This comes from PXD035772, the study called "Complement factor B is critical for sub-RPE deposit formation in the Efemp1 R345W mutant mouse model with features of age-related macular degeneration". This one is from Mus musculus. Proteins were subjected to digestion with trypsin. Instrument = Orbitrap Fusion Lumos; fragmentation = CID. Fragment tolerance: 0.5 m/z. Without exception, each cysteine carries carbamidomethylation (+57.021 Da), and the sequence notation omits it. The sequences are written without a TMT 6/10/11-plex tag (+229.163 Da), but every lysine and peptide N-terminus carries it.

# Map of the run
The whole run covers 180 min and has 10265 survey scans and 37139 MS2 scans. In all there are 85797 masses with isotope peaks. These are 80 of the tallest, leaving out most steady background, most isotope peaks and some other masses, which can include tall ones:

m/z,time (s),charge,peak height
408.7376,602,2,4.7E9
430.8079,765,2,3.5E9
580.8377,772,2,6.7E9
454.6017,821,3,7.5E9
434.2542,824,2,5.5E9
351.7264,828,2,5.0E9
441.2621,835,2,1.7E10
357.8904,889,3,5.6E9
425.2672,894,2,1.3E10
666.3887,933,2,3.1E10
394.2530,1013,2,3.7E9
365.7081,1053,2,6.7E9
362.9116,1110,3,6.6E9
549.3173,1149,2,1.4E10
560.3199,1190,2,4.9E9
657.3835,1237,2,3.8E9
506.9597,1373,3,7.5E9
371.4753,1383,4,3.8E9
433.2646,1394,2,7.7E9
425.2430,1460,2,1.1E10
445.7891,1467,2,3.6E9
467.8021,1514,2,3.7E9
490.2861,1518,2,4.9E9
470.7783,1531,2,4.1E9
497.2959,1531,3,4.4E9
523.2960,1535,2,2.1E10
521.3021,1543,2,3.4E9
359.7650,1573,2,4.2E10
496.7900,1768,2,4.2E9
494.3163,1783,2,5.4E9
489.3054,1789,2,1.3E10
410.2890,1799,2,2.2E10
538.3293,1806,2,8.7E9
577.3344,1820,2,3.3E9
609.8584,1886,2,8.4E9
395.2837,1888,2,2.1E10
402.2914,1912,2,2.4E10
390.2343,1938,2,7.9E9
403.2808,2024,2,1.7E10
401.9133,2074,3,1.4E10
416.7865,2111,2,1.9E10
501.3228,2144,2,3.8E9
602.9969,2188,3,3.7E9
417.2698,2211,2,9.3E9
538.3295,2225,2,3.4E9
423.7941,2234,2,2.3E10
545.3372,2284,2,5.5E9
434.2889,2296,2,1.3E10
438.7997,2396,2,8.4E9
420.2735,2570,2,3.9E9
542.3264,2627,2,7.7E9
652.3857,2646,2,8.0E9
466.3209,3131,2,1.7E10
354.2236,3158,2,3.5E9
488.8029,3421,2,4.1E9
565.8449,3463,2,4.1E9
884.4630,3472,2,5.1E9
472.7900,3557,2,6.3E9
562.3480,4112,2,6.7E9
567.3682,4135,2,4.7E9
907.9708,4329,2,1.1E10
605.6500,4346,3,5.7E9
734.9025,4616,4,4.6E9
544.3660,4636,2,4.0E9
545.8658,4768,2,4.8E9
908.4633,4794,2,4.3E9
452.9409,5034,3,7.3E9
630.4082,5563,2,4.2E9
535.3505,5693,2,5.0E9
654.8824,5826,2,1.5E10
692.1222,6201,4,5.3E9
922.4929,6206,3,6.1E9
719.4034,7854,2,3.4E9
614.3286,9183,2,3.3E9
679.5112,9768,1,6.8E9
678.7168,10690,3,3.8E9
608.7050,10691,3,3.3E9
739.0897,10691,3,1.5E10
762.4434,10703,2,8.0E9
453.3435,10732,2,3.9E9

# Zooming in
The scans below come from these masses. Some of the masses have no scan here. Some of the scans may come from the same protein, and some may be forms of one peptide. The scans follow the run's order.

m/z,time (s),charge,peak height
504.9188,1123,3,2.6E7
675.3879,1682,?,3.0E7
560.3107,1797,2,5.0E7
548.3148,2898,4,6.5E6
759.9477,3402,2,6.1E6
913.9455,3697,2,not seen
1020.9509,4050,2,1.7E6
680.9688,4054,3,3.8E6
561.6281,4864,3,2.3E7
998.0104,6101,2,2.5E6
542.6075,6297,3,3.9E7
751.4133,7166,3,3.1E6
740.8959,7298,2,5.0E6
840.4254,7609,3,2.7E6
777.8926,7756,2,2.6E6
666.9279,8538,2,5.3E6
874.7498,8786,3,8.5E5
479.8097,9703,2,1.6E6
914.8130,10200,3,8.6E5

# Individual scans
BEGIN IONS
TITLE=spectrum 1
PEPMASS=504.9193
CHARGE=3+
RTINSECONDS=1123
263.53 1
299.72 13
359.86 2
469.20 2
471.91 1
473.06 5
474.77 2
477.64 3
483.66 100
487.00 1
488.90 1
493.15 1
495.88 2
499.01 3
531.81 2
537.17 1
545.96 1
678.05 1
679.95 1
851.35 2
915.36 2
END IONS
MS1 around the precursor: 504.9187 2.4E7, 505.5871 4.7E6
Shortlist:
- RPDGSSFNM(ox)TR (90%)
Peak assignments: y8 = 915.36, b2 +RP = 483.66, b3^2 +D = 299.72, precursor-18^3 = 499.01

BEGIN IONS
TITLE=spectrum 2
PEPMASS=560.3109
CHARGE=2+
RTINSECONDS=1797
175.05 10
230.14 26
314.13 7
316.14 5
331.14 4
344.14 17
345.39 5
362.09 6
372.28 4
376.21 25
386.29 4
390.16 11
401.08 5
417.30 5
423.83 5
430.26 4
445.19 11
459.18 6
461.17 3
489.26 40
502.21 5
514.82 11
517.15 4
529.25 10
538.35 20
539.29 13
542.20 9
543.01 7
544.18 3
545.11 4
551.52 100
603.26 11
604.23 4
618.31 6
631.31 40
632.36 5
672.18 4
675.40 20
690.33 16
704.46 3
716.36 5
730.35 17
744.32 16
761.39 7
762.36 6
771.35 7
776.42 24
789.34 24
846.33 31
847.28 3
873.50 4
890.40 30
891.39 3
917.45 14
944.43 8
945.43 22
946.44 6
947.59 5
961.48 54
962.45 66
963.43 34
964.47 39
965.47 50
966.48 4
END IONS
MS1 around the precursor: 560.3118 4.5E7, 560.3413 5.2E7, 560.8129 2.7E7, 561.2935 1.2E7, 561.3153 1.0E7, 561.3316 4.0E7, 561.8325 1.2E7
Shortlist:
- CVNSVGVR (99%)
Peak assignments: y1 +R = 175.05, y3 +GV = 331.14, y4 +V = 430.26, y6 +NS = 631.31, y6^2 = 316.14, y7 +V = 730.35, b1 +C = 390.16, b2 +V = 489.26, b3 +N = 603.26, b4 +S = 690.33, b5 +V = 789.34, b6 +G = 846.33, b7 +V = 945.43, y3-17 = 314.13, b5-18 = 771.35, a1 = 362.09, a2 = 461.17, a5 = 761.39, a7 = 917.45, precursor-18^2 = 551.52, b3 13C = 604.23, y6 13C = 632.36, b6 13C = 847.28, b7 13C = 946.44

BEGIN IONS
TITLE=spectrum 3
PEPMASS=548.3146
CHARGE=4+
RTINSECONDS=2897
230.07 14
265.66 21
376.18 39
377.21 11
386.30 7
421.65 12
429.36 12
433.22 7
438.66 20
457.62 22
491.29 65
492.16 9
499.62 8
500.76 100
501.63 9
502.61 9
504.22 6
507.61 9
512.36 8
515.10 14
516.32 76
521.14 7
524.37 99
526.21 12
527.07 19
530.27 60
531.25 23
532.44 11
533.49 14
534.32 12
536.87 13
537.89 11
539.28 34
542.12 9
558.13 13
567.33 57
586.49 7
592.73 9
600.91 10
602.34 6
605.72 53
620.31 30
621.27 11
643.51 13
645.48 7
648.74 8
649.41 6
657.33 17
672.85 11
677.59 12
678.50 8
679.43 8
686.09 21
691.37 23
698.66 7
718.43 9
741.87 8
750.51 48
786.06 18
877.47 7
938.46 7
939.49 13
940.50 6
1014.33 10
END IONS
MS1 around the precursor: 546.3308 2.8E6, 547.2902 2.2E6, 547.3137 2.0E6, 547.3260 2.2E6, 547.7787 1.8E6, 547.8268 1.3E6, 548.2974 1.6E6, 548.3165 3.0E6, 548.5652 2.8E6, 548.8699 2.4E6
Shortlist:
- GPARPRPAPAIGEAEDK (99%)
Peak assignments: y1 +K = 376.18, y2 +D = 491.29, y3 +E = 620.31, y4 +A = 691.37, y6 +GE = 877.47, b10^2 = 600.91, b11^2 +I = 657.33, b12^2 +G = 686.09, b13^2 +E = 750.51, b13^3 = 500.76, b14^2 +A = 786.06, b14^3 = 524.37, b15^3 +E = 567.33, b16^3 +D = 605.72, y3-18 = 602.34, y1 13C = 377.21, y2 13C = 492.16, y3 13C = 621.27

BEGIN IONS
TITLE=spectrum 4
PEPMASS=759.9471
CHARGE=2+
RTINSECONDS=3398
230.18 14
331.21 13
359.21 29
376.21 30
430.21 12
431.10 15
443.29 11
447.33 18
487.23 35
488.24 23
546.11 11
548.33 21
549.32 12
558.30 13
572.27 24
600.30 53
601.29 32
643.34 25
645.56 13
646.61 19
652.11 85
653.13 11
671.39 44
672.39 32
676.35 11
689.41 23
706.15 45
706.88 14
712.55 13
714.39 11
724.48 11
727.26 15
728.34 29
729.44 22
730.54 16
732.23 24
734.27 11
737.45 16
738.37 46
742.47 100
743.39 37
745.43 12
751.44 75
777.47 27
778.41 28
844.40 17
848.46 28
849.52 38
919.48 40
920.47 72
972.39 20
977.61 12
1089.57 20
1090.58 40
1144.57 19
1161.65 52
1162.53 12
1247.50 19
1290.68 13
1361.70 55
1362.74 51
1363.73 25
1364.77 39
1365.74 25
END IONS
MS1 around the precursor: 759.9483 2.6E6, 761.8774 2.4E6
Shortlist:
- EAGIAATQTAK (99%)
Peak assignments: y1 +K = 376.21, y2 +A = 447.33, y3 +T = 548.33, y4 +Q = 676.35, y5 +T = 777.47, y6 +A = 848.46, y7 +A = 919.48, y9 +GI = 1089.57, b1 +E = 359.21, b2 +A = 430.21, b3 +G = 487.23, b4 +I = 600.30, b5 +A = 671.39, b6 +A = 742.47, b6-18 = 724.48, a1 = 331.21, a5 = 643.34, a6 = 714.39, b6 13C = 743.39

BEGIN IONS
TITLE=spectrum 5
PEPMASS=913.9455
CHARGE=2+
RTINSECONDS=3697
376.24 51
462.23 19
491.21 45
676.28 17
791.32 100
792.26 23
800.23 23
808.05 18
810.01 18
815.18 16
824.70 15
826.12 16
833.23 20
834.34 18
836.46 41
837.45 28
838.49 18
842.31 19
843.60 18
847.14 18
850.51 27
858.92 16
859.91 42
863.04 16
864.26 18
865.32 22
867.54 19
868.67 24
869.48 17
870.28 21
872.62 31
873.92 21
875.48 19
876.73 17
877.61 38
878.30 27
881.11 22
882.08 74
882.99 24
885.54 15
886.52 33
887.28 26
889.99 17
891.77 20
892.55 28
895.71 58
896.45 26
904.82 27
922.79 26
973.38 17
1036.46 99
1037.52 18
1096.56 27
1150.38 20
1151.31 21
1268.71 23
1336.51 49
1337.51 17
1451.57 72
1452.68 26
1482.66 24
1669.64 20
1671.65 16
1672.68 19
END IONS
Shortlist:
- DTTEDSITEDDK (99%)
Peak assignments: y1 +K = 376.24, y2 +D = 491.21, y5 +TED = 836.46, y7 +SI = 1036.46, y11 = 1482.66, b4 = 676.28, b5 +D = 791.32, b6 +S = 878.30, b10 = 1336.51, b11 +D = 1451.57, b7-18 = 973.38, precursor-18^2 = 904.82, b5 13C = 792.26, y5 13C = 837.45, y7 13C = 1037.52, b10 13C = 1337.51, b11 13C = 1452.68

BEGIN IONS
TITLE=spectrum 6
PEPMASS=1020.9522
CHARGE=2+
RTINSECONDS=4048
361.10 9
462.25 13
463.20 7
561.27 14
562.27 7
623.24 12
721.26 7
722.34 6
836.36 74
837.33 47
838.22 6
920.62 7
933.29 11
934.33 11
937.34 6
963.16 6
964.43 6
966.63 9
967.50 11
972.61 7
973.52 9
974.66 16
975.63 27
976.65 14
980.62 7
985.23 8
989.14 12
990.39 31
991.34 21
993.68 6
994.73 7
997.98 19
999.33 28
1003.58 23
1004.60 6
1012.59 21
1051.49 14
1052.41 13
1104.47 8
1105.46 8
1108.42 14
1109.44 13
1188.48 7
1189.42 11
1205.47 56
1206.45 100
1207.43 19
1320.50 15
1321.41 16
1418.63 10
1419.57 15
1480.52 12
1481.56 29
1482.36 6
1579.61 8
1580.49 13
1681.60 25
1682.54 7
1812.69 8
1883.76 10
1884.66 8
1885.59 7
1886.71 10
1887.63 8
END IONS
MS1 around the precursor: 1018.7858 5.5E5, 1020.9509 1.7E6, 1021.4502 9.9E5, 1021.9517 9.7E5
Shortlist:
- MTVCDTNGPGGVCQCR (99%)
Peak assignments: y3 +QCR = 463.20, y4 +C = 623.24, y8 = 933.29, y9 +G = 990.39, y10 +N = 1104.47, y11 +T = 1205.47, y12 +D = 1320.50, y13 +C = 1480.52, y14 +V = 1579.61, b1 +M = 361.10, b2 +T = 462.25, b3 +V = 561.27, b4 +C = 721.26, b6 +DT = 937.34, b7 +N = 1051.49, b8 +G = 1108.42, b12 = 1418.63, y7 or b5 = 836.36, y9 13C = 991.34

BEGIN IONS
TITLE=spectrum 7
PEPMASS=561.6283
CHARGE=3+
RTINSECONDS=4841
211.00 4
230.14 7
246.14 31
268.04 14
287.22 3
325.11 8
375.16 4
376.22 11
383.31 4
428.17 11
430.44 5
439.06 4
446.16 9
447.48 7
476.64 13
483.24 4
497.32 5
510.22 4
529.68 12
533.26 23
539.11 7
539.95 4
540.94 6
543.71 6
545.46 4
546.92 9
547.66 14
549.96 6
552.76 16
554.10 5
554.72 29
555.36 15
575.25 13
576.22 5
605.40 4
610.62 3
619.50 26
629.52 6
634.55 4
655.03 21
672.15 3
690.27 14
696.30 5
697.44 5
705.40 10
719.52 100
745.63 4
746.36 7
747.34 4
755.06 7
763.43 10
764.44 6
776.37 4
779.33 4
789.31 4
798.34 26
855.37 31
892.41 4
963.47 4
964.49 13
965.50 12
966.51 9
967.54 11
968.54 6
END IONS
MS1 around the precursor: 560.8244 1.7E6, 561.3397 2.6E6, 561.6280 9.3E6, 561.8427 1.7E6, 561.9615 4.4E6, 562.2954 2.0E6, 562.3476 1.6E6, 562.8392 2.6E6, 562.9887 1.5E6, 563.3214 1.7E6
Shortlist:
- RPYFTVDEAEAR (99%)
Peak assignments: y2 +AR = 246.14, y3 +E = 375.16, y4 +A = 446.16, y5 +E = 575.25, y6 +D = 690.27, y7 +V = 789.31, b2 +RP = 483.24, b6^2 = 497.32, b7^2 +D = 554.72, b8^2 +E = 619.50, b9^2 +A = 655.03, b10^2 +E = 719.52, b11^2 +A = 755.06, y4-18 = 428.17, b4-17 = 776.37, y5 13C = 576.22

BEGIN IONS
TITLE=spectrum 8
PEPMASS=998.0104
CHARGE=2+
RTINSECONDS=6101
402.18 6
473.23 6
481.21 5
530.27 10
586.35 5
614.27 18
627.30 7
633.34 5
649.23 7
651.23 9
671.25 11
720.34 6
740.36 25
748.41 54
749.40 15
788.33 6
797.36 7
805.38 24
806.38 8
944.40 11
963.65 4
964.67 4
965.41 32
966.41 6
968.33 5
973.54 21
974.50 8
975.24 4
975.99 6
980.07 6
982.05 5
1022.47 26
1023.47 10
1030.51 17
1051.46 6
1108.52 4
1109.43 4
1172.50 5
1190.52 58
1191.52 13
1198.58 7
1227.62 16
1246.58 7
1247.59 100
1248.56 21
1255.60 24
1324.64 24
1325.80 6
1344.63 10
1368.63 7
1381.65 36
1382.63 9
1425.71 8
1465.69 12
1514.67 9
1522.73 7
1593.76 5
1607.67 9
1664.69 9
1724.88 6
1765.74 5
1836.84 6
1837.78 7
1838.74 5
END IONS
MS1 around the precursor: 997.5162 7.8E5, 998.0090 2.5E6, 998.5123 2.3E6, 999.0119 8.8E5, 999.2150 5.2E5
Shortlist:
- TGPEGPP(ox)GLGFP(ox)GPP(ox)GQR (70%)
- something else (30%)
Peak assignments: y4 = 473.23, y6 +GP = 627.30, y7 +P(ox) = 740.36, y9 +GF = 944.40, y12 +P(ox)GL = 1227.62, y13 +P = 1324.64, y14 +G = 1381.65, y16 +PE = 1607.67, y17 +G = 1664.69, b4 = 614.27, b5 +G = 671.25, b9 = 1051.46, b10 +G = 1108.52, b11 +F = 1255.60, b12 +P(ox) = 1368.63, b13 +G = 1425.71, b14 +P = 1522.73, a4 = 586.35, b10 13C = 1109.43, y13 13C = 1325.80, y14 13C = 1382.63

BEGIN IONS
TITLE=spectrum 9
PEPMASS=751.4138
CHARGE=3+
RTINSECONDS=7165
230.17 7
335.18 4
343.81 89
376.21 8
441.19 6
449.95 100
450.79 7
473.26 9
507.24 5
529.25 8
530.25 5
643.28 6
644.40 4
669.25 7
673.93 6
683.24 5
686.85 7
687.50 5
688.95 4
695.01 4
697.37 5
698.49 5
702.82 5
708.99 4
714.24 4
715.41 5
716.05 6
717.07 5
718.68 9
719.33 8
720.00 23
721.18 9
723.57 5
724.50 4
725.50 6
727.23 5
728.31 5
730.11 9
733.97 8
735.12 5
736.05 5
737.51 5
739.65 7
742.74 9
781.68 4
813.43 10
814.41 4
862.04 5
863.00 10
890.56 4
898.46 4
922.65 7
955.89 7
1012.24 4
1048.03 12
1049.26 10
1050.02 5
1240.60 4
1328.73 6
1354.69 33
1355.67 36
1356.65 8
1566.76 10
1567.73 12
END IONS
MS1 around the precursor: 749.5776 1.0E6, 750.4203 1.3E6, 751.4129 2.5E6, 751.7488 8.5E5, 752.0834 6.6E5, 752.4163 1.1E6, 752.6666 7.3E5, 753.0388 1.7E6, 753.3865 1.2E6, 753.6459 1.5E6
Shortlist:
- LGENGLPISEDPDGPRK (99%)
Peak assignments: y1 +K = 376.21, y4^2 +GPR = 343.81, y6 +PD = 898.46, y6^2 = 449.95, y7^2 +D = 507.24, b3 +LGE = 529.25, b4 +N = 643.28, b6 +GL = 813.43, b11 = 1354.69, b13 +PD = 1566.76, b5-17 = 683.24, b6 13C = 814.41

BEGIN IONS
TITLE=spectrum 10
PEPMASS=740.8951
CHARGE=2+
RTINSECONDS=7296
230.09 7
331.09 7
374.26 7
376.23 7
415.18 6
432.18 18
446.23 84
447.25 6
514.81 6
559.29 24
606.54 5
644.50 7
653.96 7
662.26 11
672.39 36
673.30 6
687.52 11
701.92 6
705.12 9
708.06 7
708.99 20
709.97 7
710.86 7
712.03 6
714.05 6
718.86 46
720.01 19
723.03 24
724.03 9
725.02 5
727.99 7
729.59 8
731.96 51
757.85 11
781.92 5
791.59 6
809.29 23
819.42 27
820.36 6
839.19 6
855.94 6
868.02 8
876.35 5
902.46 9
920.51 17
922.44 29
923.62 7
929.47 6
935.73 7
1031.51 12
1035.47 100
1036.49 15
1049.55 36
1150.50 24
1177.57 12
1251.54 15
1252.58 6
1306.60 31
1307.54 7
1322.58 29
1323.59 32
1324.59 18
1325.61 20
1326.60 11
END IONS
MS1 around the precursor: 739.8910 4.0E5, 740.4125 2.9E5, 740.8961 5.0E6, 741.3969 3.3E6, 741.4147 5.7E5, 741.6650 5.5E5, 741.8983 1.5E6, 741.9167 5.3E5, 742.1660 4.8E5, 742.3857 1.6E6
Shortlist:
- TDILFTEQER (99%)
Peak assignments: y3 +QER = 432.18, y5 +TE = 662.26, y6 +F = 809.29, y7 +L = 922.44, y8 +I = 1035.47, y9 +D = 1150.50, b1 +T = 331.09, b2 +D = 446.23, b3 +I = 559.29, b4 +L = 672.39, b5 +F = 819.42, b6 +T = 920.51, b7 +E = 1049.55, b8 +Q = 1177.57, b9 +E = 1306.60, y3-17 = 415.18, b6-18 = 902.46, b7-18 = 1031.51, a4 = 644.50, precursor-18^2 = 731.96, b2 13C = 447.25, b4 13C = 673.30, b5 13C = 820.36, y7 13C = 923.62, y8 13C = 1036.49, b9 13C = 1307.54

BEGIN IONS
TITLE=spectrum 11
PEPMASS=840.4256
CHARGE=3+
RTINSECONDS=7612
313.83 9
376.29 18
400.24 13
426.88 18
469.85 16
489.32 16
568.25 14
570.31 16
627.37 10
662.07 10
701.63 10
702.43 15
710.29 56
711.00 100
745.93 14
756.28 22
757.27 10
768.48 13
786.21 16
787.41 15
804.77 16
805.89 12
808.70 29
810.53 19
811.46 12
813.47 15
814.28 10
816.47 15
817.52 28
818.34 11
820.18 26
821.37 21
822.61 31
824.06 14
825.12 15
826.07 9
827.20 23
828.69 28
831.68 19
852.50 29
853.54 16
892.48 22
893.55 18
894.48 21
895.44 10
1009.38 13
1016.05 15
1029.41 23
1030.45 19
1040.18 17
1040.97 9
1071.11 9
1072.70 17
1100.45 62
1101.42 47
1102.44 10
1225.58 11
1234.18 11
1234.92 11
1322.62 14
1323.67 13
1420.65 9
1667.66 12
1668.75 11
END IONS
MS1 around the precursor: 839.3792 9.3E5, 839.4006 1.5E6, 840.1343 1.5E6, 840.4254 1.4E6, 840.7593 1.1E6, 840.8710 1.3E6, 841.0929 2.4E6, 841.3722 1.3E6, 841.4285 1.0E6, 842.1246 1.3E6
Shortlist:
- YYAELCAPPGNSDPEHLK (99%)
Peak assignments: y1 +K = 376.29, y2 +L = 489.32, y3^2 +H = 313.83, y5 +PE = 852.50, y5^2 = 426.88, y9 = 1225.58, y10 +P = 1322.62, y10^2 = 662.07, y11^2 +P = 710.29, y12^2 +A = 745.93, b3 +YYA = 627.37, b4 +E = 756.28, b6 +LC = 1029.41, b7 +A = 1100.45, b13 = 1667.66, b16^2 +PEH = 1016.05, b17^2 +L = 1072.70, b4 13C = 757.27, y5 13C = 853.54, b6 13C = 1030.45, b7 13C = 1101.42, y10 13C = 1323.67, b13 13C = 1668.75

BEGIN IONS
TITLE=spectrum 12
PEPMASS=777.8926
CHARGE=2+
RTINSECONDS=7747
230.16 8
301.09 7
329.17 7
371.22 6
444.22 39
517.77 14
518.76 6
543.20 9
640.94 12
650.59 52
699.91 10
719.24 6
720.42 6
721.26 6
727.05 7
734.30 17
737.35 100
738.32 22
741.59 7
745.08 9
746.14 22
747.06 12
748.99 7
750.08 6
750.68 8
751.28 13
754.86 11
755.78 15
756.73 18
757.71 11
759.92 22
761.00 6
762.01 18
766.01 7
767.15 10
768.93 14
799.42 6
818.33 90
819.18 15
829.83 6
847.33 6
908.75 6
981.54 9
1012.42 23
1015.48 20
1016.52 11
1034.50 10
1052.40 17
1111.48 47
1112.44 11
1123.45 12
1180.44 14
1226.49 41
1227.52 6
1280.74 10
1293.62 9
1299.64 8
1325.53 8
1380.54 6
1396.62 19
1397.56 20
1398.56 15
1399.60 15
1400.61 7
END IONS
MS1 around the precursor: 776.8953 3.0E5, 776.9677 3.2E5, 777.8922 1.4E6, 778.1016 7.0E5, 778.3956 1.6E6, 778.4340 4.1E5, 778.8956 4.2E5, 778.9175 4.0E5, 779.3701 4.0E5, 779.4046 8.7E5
Shortlist:
- VDVCDYAAGLSR (99%)
Peak assignments: y7 = 737.35, y9 +CD = 1012.42, y10 +V = 1111.48, y11 +D = 1226.49, b1 +V = 329.17, b2 +D = 444.22, b3 +V = 543.20, b5 +CD = 818.33, b6 +Y = 981.54, b7 +A = 1052.40, b8 +A = 1123.45, b9 +G = 1180.44, b10 +L = 1293.62, b11 +S = 1380.54, y7-18 = 719.24, y7-17 = 720.42, b7-18 = 1034.50, a1 = 301.09, precursor-18^2 = 768.93, y7 13C = 738.32, b5 13C = 819.18, y10 13C = 1112.44, y11 13C = 1227.52

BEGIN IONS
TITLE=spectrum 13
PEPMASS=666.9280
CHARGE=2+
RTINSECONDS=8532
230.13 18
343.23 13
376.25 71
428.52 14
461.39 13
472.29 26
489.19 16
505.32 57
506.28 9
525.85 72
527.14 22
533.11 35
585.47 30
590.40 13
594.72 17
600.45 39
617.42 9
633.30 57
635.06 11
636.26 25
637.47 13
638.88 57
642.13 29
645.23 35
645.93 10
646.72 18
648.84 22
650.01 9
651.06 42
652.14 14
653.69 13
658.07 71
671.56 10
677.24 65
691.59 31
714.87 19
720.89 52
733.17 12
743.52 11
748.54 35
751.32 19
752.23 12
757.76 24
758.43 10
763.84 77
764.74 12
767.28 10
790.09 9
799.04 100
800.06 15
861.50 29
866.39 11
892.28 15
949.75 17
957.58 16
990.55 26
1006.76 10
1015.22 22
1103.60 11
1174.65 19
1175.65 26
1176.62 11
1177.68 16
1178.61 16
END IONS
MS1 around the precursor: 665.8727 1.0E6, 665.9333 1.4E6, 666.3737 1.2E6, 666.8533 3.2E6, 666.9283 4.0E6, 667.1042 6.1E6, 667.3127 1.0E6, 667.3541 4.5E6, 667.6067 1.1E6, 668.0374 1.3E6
Shortlist:
- LELGTTLK (99%)
Peak assignments: y1 +K = 376.25, y2 +L = 489.19, y3 +T = 590.40, y4 +T = 691.59, y5 +G = 748.54, y6 +L = 861.50, y7 +E = 990.55, b1 +L = 343.23, b2 +E = 472.29, b3 +L = 585.47, b5 +GT = 743.52, b7 +TL = 957.58, precursor-18^2 = 658.07

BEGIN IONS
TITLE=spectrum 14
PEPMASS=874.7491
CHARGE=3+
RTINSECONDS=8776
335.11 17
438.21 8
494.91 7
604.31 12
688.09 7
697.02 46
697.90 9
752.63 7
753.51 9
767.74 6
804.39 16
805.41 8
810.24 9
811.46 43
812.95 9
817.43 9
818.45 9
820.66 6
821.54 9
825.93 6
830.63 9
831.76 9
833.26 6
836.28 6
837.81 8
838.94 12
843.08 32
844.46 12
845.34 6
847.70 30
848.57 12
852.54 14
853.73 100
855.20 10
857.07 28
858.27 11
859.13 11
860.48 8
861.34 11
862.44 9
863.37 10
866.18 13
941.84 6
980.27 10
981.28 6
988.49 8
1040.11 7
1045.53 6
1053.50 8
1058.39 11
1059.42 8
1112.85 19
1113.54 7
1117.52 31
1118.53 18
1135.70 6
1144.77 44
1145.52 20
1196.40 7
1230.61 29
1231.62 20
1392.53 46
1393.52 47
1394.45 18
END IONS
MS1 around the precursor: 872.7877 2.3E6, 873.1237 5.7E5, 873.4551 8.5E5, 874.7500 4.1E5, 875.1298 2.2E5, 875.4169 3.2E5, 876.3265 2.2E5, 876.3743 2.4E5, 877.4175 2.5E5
Shortlist:
- NLM(ox)AEALEIPVTDHTYEDCR (90%)
Peak assignments: y2 +CR = 335.11, y7 = 980.27, y9 +TD = 1196.40, y11 +PV = 1392.53, y11^2 = 697.02, y12^2 +I = 753.51, b3 +NLM(ox) = 604.31, b5 +AE = 804.39, b6^2 +A = 438.21, b7 +L = 988.49, b8 +E = 1117.52, b9 +I = 1230.61, b18^2 = 1144.77, b13-18^2 = 812.95, b18-18^2 = 1135.70, b5 13C = 805.41, y7 13C = 981.28, b8 13C = 1118.53, b9 13C = 1231.62, y11 13C = 1393.52

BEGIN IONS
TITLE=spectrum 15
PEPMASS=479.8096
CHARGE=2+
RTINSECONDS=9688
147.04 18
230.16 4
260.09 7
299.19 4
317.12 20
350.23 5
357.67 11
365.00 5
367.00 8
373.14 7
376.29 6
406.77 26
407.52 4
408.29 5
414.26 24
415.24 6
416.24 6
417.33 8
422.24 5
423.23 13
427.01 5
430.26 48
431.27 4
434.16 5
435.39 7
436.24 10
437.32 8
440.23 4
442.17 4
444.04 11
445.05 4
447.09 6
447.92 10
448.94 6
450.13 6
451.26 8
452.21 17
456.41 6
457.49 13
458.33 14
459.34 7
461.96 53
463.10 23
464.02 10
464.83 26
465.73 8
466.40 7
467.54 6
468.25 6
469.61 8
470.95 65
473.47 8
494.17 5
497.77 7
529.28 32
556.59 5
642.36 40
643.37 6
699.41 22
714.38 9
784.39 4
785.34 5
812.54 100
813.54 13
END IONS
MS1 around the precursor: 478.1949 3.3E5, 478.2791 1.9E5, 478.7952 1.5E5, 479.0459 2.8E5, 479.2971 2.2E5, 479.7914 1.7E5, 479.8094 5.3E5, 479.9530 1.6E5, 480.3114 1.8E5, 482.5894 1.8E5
Shortlist:
- SLVIGLQ (98%)
Peak assignments: y1 +Q = 147.04, y2 +L = 260.09, y6 = 642.36, b5 = 699.41, b6 +L = 812.54, y3-18 = 299.19, y3 or b1 = 317.12, y4 or b2 = 430.26, y5 or b3 = 529.28, precursor-18^2 = 470.95, y6 13C = 643.37, b6 13C = 813.54

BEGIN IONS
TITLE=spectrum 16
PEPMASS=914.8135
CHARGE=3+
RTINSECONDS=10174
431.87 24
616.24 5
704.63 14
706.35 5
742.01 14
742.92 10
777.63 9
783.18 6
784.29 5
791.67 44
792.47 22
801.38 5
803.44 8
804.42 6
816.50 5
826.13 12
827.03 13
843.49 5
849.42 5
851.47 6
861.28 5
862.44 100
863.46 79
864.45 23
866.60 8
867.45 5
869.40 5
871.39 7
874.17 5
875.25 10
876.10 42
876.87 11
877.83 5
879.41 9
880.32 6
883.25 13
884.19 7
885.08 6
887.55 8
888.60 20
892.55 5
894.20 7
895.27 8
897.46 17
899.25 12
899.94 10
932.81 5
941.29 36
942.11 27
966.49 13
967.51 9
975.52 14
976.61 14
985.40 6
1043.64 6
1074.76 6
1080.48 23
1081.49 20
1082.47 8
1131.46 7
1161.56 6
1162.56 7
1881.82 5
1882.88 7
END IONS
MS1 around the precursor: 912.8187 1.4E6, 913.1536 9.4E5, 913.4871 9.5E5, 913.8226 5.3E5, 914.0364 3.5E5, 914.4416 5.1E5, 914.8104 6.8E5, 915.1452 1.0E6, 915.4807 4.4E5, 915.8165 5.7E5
Shortlist:
- QNM(ox)AIYNPTM(ox)GVSVLPPYEK (90%)
Peak assignments: y5 = 862.44, y5^2 = 431.87, y6 +L = 975.52, y7 +V = 1074.76, y8 +S = 1161.56, b5 = 803.44, b6 +Y = 966.49, b7 +N = 1080.48, b11^2 = 742.01, b12^2 +V = 791.67, b15^2 +SVL = 941.29, b10-18^2 = 704.63, b13-18^2 = 826.13, b14-18^2 = 875.25, b6 13C = 967.51, b7 13C = 1081.49

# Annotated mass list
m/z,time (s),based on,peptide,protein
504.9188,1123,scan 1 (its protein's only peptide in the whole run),RPDGSSFNM(ox)TR,Aldoa (rests on one peptide)
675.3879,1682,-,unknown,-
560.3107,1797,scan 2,CVNSVGVR,Tacstd2
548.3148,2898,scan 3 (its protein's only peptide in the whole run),GPARPRPAPAIGEAEDK,Ybx3 (rests on one peptide)
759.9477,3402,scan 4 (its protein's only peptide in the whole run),EAGIAATQTAK,Chlsn (rests on one peptide)
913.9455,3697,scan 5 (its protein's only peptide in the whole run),DTTEDSITEDDK,Overexpressed in colon carcinoma 1 protein homolog (P0C913) (rests on one peptide)
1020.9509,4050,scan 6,MTVCDTNGPGGVCQCR,Tacstd2
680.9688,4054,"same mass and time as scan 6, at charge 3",MTVCDTNGPGGVCQCR,Tacstd2
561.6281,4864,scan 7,RPYFTVDEAEAR,Nectin1
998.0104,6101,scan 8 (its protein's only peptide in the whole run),TGPEGPP(ox)GLGFP(ox)GPP(ox)GQR (uncertain),"Col4a4, if the peptide is right (rests on one peptide)"
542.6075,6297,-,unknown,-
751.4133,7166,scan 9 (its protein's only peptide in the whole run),LGENGLPISEDPDGPRK,Patz1 (rests on one peptide)
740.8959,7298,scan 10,TDILFTEQER,Eftud2
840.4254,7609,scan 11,YYAELCAPPGNSDPEHLK,Pgm2
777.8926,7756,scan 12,VDVCDYAAGLSR,Aldh7a1
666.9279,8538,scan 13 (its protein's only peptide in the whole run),LELGTTLK,Akap9 (rests on one peptide)
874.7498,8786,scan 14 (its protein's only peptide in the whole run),NLM(ox)AEALEIPVTDHTYEDCR,Lpcat2 (rests on one peptide)
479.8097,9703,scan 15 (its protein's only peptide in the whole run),SLVIGLQ,Syn1 (or a close relative) (rests on one peptide)
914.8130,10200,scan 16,QNM(ox)AIYNPTM(ox)GVSVLPPYEK,Nectin1

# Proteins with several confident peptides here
- Scans 2 and 6: 2 peptides of Tumor-associated calcium signal transducer 2 (Tacstd2, Q8BGV3). These scans cover residues 35-50 and 121-128 of its 317 residues.
- Scans 7 and 16: 2 peptides of Nectin-1 (Nectin1, Q9JKF6). These scans cover residues 76-95 and 464-475 of its 515 residues.